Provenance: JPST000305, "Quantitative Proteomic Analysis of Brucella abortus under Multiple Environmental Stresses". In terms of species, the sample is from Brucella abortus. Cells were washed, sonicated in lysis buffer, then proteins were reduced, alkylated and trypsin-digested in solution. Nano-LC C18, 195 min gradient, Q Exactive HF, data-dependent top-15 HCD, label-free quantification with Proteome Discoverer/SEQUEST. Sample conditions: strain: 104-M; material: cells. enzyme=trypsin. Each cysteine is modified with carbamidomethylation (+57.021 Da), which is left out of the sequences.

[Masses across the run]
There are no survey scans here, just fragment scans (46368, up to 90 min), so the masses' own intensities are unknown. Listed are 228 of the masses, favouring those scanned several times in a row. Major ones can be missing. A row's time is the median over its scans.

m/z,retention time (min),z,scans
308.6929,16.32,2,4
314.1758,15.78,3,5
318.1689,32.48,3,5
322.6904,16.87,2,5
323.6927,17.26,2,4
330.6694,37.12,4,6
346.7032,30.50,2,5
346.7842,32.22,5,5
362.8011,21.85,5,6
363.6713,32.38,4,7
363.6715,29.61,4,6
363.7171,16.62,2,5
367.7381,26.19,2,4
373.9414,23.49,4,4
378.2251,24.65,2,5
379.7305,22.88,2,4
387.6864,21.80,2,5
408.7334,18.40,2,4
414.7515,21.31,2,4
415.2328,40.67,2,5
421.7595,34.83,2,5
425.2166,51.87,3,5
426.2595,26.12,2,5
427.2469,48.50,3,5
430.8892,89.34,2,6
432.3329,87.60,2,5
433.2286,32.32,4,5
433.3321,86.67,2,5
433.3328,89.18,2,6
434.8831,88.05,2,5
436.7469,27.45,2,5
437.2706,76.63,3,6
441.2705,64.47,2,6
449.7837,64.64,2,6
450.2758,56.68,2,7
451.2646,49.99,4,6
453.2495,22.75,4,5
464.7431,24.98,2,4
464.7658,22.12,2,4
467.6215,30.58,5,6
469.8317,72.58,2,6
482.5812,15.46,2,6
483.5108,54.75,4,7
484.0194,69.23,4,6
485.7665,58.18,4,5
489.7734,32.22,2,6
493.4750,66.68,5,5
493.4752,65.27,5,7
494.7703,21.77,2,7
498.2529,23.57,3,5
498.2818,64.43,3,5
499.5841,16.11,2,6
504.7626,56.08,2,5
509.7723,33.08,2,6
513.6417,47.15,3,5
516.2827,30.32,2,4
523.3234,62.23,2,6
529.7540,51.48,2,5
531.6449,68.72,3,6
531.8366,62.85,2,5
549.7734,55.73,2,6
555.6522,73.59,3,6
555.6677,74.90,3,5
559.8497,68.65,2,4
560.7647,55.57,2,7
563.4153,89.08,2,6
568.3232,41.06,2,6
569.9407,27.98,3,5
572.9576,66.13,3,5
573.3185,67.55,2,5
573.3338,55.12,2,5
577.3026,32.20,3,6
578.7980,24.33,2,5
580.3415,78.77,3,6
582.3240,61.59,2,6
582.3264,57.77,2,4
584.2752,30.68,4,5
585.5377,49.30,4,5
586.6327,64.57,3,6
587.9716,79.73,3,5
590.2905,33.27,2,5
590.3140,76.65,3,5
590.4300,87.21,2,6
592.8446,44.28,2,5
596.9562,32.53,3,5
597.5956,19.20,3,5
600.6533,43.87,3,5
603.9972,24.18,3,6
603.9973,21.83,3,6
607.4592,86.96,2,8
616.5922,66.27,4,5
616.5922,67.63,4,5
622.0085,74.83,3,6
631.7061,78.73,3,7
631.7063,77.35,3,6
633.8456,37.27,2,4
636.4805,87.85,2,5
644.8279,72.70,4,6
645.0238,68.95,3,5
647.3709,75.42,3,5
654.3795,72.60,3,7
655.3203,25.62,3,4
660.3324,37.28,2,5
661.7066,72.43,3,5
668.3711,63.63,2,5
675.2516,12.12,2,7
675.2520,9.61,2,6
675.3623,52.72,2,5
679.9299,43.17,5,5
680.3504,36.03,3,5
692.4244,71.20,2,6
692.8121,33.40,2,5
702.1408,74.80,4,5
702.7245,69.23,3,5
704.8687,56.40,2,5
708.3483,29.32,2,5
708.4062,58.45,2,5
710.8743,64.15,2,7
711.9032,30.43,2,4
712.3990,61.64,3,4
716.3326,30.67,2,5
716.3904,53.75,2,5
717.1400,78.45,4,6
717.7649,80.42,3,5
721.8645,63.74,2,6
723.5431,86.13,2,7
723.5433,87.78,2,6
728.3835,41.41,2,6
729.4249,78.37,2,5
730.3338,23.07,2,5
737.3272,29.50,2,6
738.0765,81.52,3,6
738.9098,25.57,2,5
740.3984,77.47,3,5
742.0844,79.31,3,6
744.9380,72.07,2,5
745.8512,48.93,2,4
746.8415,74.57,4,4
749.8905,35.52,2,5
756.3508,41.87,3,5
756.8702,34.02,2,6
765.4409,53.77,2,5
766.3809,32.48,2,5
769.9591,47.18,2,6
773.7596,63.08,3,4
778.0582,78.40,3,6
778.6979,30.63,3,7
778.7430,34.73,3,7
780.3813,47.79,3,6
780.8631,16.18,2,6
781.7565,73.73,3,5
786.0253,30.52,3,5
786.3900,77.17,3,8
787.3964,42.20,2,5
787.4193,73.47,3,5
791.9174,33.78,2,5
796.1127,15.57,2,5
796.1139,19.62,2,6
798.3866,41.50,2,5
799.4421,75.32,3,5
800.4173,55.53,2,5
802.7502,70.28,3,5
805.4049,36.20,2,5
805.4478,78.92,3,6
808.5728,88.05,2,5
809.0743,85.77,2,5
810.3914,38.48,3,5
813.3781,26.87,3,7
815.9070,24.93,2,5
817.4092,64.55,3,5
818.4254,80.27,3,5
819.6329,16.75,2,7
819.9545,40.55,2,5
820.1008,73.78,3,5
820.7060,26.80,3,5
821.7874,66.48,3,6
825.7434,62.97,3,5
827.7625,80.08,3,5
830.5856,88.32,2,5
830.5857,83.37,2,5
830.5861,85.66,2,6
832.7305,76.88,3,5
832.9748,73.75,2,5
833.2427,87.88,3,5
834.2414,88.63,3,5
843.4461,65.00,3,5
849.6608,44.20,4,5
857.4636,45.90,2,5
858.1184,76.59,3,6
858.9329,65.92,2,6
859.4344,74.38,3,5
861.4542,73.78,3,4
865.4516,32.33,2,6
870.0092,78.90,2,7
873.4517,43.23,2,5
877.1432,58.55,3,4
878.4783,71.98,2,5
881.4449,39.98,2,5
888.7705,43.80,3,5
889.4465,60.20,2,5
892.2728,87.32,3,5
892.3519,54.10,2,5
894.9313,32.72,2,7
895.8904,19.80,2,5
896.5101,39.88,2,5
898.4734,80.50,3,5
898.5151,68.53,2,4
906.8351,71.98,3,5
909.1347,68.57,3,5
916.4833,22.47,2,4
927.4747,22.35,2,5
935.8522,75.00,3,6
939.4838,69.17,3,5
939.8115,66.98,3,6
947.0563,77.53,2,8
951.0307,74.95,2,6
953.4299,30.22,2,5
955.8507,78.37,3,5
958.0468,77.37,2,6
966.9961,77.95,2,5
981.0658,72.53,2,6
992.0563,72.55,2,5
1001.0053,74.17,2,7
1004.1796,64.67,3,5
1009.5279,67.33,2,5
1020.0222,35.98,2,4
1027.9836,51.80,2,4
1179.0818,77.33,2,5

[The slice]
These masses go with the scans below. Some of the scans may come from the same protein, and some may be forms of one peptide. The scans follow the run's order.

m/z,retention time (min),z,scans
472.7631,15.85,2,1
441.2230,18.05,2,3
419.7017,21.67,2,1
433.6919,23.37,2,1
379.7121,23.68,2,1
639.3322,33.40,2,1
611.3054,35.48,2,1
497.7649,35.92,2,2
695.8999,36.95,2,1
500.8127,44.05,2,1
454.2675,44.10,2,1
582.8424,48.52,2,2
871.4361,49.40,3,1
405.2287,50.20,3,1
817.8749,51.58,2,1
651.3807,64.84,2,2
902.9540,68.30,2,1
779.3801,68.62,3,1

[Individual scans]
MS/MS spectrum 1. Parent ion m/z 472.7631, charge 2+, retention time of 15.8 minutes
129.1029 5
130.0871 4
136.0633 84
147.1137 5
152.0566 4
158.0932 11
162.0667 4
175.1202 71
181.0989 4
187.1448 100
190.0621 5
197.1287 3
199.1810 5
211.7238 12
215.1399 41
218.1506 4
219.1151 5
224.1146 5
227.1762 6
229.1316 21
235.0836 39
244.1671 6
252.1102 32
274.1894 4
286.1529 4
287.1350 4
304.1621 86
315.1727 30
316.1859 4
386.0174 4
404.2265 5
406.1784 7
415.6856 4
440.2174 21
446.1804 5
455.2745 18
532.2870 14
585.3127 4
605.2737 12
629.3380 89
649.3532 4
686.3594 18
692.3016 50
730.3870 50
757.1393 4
Top hit: TLTPQQTR
Est. probability: 98%
Competing matches: n/a
Peak annotations: y1-NH3 158.0932 | y1 175.1202 | a2 187.1448 | b2-H2O 197.1287 | b2 215.1399 | y5^2 315.1727 | b3 316.1859 | y3 404.2265 | y4 532.2870 | y5 629.3380 | y6 730.3870

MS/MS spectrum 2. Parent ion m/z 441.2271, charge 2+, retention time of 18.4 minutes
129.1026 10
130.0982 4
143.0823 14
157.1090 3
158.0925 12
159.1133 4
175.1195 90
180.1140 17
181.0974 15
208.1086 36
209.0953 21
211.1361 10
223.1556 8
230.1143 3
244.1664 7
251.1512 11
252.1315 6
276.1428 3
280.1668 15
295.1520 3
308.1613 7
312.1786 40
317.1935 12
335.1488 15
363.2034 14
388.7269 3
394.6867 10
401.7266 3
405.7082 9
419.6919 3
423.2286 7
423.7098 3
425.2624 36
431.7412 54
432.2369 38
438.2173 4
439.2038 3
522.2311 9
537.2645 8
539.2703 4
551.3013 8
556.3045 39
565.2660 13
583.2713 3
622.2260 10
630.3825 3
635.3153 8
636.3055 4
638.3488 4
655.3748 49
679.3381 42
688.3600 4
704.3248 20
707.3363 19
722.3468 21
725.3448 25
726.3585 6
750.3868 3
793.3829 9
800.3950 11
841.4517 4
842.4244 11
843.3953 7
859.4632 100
Top hit: no peptide assigned

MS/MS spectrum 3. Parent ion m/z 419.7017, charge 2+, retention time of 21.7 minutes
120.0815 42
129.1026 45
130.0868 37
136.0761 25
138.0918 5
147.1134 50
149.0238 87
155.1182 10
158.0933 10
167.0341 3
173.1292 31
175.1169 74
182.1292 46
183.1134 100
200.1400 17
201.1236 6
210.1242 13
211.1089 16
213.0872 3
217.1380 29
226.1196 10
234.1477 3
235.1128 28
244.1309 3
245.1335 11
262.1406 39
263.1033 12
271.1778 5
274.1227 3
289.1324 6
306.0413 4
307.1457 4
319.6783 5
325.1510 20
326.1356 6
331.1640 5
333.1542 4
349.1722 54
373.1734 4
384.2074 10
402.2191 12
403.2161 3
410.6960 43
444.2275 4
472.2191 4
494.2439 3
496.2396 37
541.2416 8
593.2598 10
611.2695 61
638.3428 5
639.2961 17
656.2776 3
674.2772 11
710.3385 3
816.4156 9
Top hit: QVDFSDK
Est. probability: 99%
Competing matches: n/a
Peak annotations: immonium F 120.0815 | y1-H2O 129.1026 | y1-NH3 130.0868 | y1 147.1134 | a2 200.1400 | b2-H2O 210.1242 | b2-NH3 211.1089 | y2-H2O 244.1309 | y2 262.1406 | DF internal 263.1033 | b3-H2O 325.1510 | b3-NH3 326.1356 | y3-H2O 331.1640 | y3 349.1722 | precursor-H2O^2 410.6960 | b4-H2O 472.2191 | y4 496.2396 | y5-H2O 593.2598 | y5 611.2695 | b6-H2O 674.2772 | y6 710.3385

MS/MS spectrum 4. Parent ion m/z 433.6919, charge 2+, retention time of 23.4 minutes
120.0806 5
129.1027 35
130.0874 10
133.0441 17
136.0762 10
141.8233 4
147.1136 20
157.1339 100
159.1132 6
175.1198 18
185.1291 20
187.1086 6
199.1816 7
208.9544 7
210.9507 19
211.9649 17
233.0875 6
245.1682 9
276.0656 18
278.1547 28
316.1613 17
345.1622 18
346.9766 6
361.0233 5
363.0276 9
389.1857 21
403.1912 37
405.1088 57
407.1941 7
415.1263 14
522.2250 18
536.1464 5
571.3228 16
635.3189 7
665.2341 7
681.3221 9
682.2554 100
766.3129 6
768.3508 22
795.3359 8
Top hit: ALCDEMK
Est. probability: 99%
Competing matches: n/a
Peak annotations: y1-H2O 129.1027 | y1-NH3 130.0874 | immonium C(cam) 133.0441 | y1 147.1136 | a2 157.1339 | b2 185.1291 | CD internal 276.0656 | y2 278.1547 | b3 345.1622 | y3-H2O 389.1857 | CDE internal 405.1088 | y3 407.1941 | y4 522.2250 | CDEM internal 536.1464 | y5-NH3 665.2341 | y5 682.2554 | y6 795.3359

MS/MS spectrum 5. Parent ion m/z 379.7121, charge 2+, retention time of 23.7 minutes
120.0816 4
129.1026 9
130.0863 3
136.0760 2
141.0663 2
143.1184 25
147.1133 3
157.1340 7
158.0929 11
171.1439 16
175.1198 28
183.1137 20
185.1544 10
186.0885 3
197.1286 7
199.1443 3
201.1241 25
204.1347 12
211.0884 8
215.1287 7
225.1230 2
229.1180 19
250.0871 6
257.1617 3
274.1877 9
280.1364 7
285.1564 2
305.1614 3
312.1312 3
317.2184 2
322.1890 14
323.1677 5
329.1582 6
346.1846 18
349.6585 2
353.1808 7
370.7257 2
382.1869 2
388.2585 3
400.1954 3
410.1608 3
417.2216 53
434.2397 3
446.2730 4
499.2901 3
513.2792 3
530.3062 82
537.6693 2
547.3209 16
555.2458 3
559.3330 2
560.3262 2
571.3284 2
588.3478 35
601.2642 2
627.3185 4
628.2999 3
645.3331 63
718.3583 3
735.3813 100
Top hit: LDLANGR
Est. probability: 99%
Competing matches: n/a
Peak annotations: y1-NH3 158.0929 | y1 175.1198 | AN internal 186.0885 | a2 201.1241 | b2 229.1180 | y6^2 323.1677 | y3-NH3 329.1582 | y3 346.1846 | y4-NH3 400.1954 | y4 417.2216 | y5-NH3 513.2792 | y5 530.3062 | y6-H2O 627.3185 | y6 645.3331

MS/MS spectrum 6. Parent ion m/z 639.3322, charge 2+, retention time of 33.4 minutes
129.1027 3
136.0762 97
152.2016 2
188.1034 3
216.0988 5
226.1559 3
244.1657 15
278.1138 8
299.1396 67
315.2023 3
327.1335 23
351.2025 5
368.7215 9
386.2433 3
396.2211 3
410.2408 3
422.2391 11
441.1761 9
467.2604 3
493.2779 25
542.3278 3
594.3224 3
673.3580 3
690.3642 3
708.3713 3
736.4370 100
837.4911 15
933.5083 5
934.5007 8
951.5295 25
Top hit: YYNTPPGVAAPK
Est. probability: 99%
Competing matches: n/a
Peak annotations: y1-H2O 129.1027 | immonium Y 136.0762 | NT-CO internal 188.1034 | NT internal 216.0988 | y2-H2O 226.1559 | y2 244.1657 | YN internal 278.1138 | a2 299.1396 | y3 315.2023 | b2 327.1335 | PPGV internal 351.2025 | y8^2 368.7215 | y4 386.2433 | PGVAA internal 396.2211 | y9-H2O^2 410.2408 | PPGVA internal 422.2391 | b3 441.1761 | y10-H2O^2 467.2604 | PPGVAA internal 493.2779 | y6 542.3278 | y8 736.4370 | y9 837.4911 | y10-H2O 933.5083 | y10-NH3 934.5007 | y10 951.5295

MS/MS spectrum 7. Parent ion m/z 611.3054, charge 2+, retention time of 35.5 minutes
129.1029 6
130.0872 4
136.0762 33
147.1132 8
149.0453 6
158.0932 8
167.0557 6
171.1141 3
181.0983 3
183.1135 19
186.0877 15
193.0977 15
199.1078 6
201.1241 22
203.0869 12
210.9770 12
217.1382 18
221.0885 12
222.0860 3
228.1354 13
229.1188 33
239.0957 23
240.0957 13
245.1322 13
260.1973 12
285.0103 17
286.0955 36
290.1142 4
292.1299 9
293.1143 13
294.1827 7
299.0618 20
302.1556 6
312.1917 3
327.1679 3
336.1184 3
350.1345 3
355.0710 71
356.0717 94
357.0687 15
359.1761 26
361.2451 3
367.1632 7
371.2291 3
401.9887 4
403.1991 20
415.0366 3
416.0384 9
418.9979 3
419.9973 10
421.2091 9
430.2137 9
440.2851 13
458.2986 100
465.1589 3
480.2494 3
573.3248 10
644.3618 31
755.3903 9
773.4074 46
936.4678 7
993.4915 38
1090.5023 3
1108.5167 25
Top hit: LDGYEADPTIK
Est. probability: 99%
Competing matches: n/a
Peak annotations: y1-H2O 129.1029 | y1-NH3 130.0872 | immonium Y 136.0762 | y1 147.1132 | a2 201.1241 | b2 229.1188 | y2 260.1973 | PTI-H2O internal 294.1827 | PTI internal 312.1917 | DGY internal 336.1184 | GYE internal 350.1345 | y3 361.2451 | y4-H2O 440.2851 | y4 458.2986 | DGYE internal 465.1589 | y5 573.3248 | y6 644.3618 | y7-H2O 755.3903 | y7 773.4074 | y8 936.4678 | y9 993.4915 | y10-H2O 1090.5023 | y10 1108.5167

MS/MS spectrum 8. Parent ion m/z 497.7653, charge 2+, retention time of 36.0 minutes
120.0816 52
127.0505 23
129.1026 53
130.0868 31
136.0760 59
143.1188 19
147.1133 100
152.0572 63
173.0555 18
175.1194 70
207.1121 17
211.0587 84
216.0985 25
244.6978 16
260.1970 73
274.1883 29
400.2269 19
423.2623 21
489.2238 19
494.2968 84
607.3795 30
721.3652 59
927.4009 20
Top hit: GDTNIAYLK
Est. probability: 99%
Competing matches: n/a
Peak annotations: y1-H2O 129.1026 | y1-NH3 130.0868 | immonium Y 136.0760 | y1 147.1133 | b2 173.0555 | TN internal 216.0985 | y2 260.1970 | y3 423.2623 | y4 494.2968 | y5 607.3795

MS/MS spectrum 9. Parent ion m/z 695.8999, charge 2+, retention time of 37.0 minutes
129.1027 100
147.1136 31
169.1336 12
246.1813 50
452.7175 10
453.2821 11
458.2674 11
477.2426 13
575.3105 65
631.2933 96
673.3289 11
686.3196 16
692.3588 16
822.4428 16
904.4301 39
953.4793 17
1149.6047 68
Top hit: KLPVMHINPDVK
Est. probability: 99%
Competing matches: n/a
Peak annotations: y1-H2O 129.1027 | y1 147.1136 | y2 246.1813 | y4 458.2674 | y8^2 477.2426 | y10^2 575.3105 | PVMHIN internal 692.3588 | y7 822.4428 | y8 953.4793 | y10 1149.6047

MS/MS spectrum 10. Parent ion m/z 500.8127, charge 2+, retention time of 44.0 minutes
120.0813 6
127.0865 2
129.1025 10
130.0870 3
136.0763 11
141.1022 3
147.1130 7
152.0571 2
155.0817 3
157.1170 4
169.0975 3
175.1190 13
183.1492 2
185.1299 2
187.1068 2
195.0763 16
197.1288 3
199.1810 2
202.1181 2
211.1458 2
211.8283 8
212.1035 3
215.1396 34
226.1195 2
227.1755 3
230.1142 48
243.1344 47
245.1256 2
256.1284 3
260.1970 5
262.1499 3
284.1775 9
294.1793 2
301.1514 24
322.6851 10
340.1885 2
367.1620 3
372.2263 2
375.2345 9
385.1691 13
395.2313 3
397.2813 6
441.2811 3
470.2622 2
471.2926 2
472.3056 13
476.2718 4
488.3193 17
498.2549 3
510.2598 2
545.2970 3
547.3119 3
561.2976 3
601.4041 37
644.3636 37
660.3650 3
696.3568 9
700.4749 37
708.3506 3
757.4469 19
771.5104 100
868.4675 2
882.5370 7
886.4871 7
Top hit: TQAVILLSR
Est. probability: 99%
Competing matches: n/a
Peak annotations: y1 175.1190 | IL-CO internal 199.1810 | a2 202.1181 | b2-H2O 212.1035 | IL internal 227.1755 | b2 230.1142 | y2-NH3 245.1256 | y2 262.1499 | b3 301.1514 | y3 375.2345 | AVIL internal 397.2813 | y8-H2O^2 441.2811 | y4-NH3 471.2926 | y4 488.3193 | y5 601.4041 | y6 700.4749 | y7 771.5104 | y8-NH3 882.5370

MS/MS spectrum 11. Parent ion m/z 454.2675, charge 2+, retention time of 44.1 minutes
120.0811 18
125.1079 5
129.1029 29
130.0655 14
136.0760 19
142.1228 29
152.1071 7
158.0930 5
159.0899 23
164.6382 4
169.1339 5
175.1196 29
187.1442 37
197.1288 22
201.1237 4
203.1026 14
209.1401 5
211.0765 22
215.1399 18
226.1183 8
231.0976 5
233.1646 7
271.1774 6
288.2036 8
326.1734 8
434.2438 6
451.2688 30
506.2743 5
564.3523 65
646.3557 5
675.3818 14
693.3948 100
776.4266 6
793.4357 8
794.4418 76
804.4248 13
Top hit: LTELYLR
Est. probability: 99%
Competing matches: n/a
Peak annotations: immonium Y 136.0760 | y1-NH3 158.0930 | y1 175.1196 | a2 187.1442 | b2-H2O 197.1288 | TE-CO internal 203.1026 | b2 215.1399 | TE internal 231.0976 | y2-NH3 271.1774 | y2 288.2036 | b3-H2O 326.1734 | y3-NH3 434.2438 | y3 451.2688 | y4 564.3523 | y5-H2O 675.3818 | y5 693.3948 | y6-H2O 776.4266 | y6 794.4418

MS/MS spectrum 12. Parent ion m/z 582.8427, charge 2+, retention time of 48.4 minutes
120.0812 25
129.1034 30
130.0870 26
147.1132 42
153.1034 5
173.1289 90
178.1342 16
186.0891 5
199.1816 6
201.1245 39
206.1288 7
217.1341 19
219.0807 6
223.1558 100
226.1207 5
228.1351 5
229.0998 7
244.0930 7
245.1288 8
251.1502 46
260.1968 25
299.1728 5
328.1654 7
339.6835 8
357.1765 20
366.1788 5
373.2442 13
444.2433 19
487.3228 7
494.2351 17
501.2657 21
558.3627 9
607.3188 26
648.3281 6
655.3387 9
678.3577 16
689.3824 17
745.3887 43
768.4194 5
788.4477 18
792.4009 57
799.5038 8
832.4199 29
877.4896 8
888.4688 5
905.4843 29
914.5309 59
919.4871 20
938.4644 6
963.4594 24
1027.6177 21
Top hit: HIDQIANLLK
Est. probability: 99%
Competing matches: n/a
Peak annotations: y1-H2O 129.1034 | y1-NH3 130.0870 | y1 147.1132 | AN internal 186.0891 | a2 223.1558 | NL internal 228.1351 | DQ internal 244.0930 | b2 251.1502 | y2 260.1968 | IAN internal 299.1728 | b6^2 339.6835 | IDQ internal 357.1765 | b3 366.1788 | b8-H2O^2 444.2433 | y4 487.3228 | b4 494.2351 | y5 558.3627 | b5 607.3188 | b6 678.3577 | b7 792.4009 | y7 799.5038 | a8 877.4896 | b8-NH3 888.4688 | b8 905.4843 | y8 914.5309 | y9 1027.6177

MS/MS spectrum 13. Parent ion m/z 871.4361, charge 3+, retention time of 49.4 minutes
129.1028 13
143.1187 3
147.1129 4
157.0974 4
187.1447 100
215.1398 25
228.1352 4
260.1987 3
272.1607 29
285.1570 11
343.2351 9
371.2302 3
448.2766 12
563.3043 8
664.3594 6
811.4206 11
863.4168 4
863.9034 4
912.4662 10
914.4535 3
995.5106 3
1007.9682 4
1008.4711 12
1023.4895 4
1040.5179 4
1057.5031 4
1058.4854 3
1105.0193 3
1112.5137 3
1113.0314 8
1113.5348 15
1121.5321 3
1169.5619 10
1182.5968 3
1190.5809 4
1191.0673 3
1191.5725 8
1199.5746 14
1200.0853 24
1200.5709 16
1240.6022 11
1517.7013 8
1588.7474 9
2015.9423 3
Top hit: TIGVQVSTTHANYAEQTFTDSTIK
Est. probability: 99%
Competing matches: n/a
Peak annotations: y1-H2O 129.1028 | y1 147.1129 | GV internal 157.0974 | a2 187.1447 | b2 215.1398 | VQ internal 228.1352 | y2 260.1987 | b3 272.1607 | GVQ internal 285.1570 | y3-H2O 343.2351 | b4 371.2302 | y4 448.2766 | y5 563.3043 | y6 664.3594 | y7 811.4206 | y15^2 863.4168 | y8 912.4662 | y18^2 1007.9682 | y9-NH3 1023.4895 | y9 1040.5179 | y19^2 1057.5031 | y20-H2O^2 1112.5137 | y20-NH3^2 1113.0314 | y20-NH3^2 isotope 1113.5348 | y20^2 1121.5321 | y10 1169.5619 | y22-H2O^2 1190.5809 | y22-NH3^2 1191.0673 | y22^2 1199.5746 | y22^2 isotope 1200.0853 | y11 1240.6022 | y13 1517.7013 | y14 1588.7474

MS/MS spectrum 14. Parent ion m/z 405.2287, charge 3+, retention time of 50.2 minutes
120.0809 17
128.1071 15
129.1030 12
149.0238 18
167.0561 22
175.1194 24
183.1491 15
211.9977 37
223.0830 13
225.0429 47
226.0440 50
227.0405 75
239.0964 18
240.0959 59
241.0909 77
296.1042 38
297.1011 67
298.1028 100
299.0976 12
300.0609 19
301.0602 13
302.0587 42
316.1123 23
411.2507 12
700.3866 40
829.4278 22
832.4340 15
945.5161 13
Top hit: VTALEAAFHVR
Est. probability: 75%
Competing matches: n/a
Peak annotations: immonium F 120.0809 | y1 175.1194 | y3 411.2507 | y6 700.3866 | y7 829.4278

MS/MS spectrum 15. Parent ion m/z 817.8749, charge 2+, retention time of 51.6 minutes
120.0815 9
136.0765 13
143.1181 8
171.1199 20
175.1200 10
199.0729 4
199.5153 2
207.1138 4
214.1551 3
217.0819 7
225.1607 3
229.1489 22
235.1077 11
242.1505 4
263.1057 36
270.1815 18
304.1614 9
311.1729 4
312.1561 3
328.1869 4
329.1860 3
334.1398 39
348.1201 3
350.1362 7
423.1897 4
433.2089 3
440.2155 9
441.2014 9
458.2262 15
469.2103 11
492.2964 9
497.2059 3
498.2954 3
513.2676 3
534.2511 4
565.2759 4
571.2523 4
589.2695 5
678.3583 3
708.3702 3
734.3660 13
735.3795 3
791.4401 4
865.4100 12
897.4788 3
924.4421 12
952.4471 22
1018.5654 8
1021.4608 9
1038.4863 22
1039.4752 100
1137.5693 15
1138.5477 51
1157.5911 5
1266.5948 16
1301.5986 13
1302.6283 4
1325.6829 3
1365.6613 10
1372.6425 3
Top hit: FDAYVSSMSITEER
Est. probability: 99%
Competing matches: n/a
Peak annotations: immonium F 120.0815 | immonium Y 136.0765 | y1 175.1200 | a2 235.1077 | b2 263.1057 | y2 304.1614 | b3 334.1398 | DAY internal 350.1362 | y3 433.2089 | a4 469.2103 | b4 497.2059 | y4 534.2511 | y6 734.3660 | y7 865.4100 | y8 952.4471 | y9-H2O 1021.4608 | y9 1039.4752 | y10 1138.5477 | y11 1301.5986 | y12 1372.6425

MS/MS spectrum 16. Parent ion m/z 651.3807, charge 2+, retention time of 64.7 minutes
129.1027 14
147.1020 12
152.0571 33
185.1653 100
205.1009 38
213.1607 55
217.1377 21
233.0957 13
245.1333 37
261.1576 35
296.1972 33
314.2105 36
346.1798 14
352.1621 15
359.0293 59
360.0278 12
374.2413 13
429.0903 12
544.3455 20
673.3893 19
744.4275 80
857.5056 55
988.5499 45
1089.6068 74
Top hit: VLTMLAEGLLNK
Est. probability: 99%
Competing matches: n/a
Peak annotations: y1-H2O 129.1027 | a2 185.1653 | TM-CO internal 205.1009 | b2 213.1607 | ML-CO internal 217.1377 | TM internal 233.0957 | ML internal 245.1333 | y2 261.1576 | b3-H2O 296.1972 | b3 314.2105 | LTM internal 346.1798 | y3 374.2413 | y5 544.3455 | y6 673.3893 | y7 744.4275 | y8 857.5056 | y9 988.5499 | y10 1089.6068

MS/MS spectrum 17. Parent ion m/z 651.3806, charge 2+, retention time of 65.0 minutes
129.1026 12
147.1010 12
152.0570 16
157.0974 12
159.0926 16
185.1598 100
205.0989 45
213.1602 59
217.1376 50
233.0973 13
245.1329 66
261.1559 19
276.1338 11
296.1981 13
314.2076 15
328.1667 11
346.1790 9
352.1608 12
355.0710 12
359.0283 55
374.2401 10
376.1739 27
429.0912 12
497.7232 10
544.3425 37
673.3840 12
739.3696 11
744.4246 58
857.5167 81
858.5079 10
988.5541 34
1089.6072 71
Same precursor as scan 16 and at about the same time. The peaks in common include scan 16's y2, y3, y5, y6, y7, y8, y9 and y10.
Top hit: VLTMLAEGLLNK
Est. probability: 99%
Competing matches: n/a
Peak annotations: y1-H2O 129.1026 | TM-CO internal 205.0989 | b2 213.1602 | ML-CO internal 217.1376 | TM internal 233.0973 | ML internal 245.1329 | y2 261.1559 | b3-H2O 296.1981 | b3 314.2076 | LTM-H2O internal 328.1667 | LTM internal 346.1790 | y3 374.2401 | y5 544.3425 | y6 673.3840 | y7 744.4246 | y8 857.5167 | y9 988.5541 | y10 1089.6072

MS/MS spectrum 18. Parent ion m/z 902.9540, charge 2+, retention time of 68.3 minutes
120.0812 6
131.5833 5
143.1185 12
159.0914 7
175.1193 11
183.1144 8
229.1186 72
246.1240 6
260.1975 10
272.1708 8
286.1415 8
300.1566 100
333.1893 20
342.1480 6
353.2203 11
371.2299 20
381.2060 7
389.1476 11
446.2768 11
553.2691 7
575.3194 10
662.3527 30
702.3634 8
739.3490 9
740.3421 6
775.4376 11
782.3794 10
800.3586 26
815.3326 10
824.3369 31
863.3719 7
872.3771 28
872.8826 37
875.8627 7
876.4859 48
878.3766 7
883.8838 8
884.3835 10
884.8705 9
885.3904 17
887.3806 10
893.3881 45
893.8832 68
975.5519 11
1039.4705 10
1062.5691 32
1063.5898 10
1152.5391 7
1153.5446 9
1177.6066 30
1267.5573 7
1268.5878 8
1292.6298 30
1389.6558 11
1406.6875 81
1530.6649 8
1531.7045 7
Top hit: LDAVNDDSVTLSEWLK
Est. probability: 99%
Competing matches: n/a
Peak annotations: immonium W 159.0914 | b2 229.1186 | y2 260.1975 | DAV internal 286.1415 | b3 300.1566 | y3 446.2768 | y4 575.3194 | y5 662.3527 | y6 775.4376 | y7 876.4859 | y8 975.5519 | y10 1177.6066 | y11 1292.6298 | y12-NH3 1389.6558 | y12 1406.6875

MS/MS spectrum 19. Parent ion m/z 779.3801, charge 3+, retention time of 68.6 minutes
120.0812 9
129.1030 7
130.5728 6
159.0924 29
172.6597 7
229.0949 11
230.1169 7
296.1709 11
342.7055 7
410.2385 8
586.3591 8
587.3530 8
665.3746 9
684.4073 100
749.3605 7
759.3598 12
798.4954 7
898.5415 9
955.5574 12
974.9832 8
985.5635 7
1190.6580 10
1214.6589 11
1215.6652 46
Top hit: AECTFITQEWDGTIPALQAGK
Est. probability: 60%
Competing matches: n/a
Peak annotations: immonium F 120.0812 | y1-H2O 129.1030 | immonium W 159.0924 | y7^2 342.7055 | PALQ internal 410.2385 | y6 587.3530 | y7 684.4073 | y9 898.5415 | y10 955.5574

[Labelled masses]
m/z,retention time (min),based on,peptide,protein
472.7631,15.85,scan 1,TLTPQQTR,Flagellar transcriptional regulator FtcR (Q57F43)
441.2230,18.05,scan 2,unlabelled,-
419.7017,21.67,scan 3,QVDFSDK,"Hypothetical amino-acid ABC transporter, periplasmic binding protein protein (Q57DP4)"
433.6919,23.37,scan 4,ALCDEMK,"Hypothetical amino-acid ABC transporter, periplasmic binding protein protein (Q57DP4)"
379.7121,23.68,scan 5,LDLANGR,"Hypothetical amino-acid ABC transporter, periplasmic binding protein protein (Q57DP4)"
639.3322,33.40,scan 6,YYNTPPGVAAPK,"Hypothetical amino-acid ABC transporter, periplasmic binding protein protein (Q57DP4)"
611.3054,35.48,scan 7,LDGYEADPTIK,thyA
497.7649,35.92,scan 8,GDTNIAYLK,thyA
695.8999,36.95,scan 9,KLPVMHINPDVK,thyA
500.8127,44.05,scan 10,TQAVILLSR,Flagellar transcriptional regulator FtcR (Q57F43)
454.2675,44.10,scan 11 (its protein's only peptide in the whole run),LTELYLR,"Amino acid ABC transporter, periplasmic amino acid-binding protein (Q57F63) (rests on one peptide)"
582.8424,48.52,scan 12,HIDQIANLLK,thyA
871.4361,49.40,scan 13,TIGVQVSTTHANYAEQTFTDSTIK,"Hypothetical amino-acid ABC transporter, periplasmic binding protein protein (Q57DP4)"
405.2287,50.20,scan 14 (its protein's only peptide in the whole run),VTALEAAFHVR (uncertain),"nadD, if the peptide is right (rests on one peptide)"
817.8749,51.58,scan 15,FDAYVSSMSITEER,"Hypothetical amino-acid ABC transporter, periplasmic binding protein protein (Q57DP4)"
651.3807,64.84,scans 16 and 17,VLTMLAEGLLNK,Flagellar transcriptional regulator FtcR (Q57F43)
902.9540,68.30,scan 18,LDAVNDDSVTLSEWLK,"Hypothetical amino-acid ABC transporter, periplasmic binding protein protein (Q57DP4)"
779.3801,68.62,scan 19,AECTFITQEWDGTIPALQAGK (uncertain),"Hypothetical amino-acid ABC transporter, periplasmic binding protein protein (Q57DP4), if the peptide is right"

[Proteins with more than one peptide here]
- Scans 1, 10, 16 and 17: 3 peptides of Flagellar transcriptional regulator FtcR (BruAb1_0341, Q57F43). These scans cover residues 148-167 and 197-205 of its 213 residues.
- Scans 3, 4, 5, 6, 13, 15 and 18: 7 peptides of Hypothetical amino-acid ABC transporter, periplasmic binding protein protein (BruAb1_0874, Q57DP4). These scans cover residues 60-66, 88-101, 104-122, 138-161 and 171-193 of its 262 residues. Scan 19 may belong here too.
- Scans 7, 8, 9 and 12: 4 peptides of Thymidylate synthase (thyA, Q57CA9). These scans cover residues 65-73, 108-117, 226-237 and 249-259 of its 264 residues.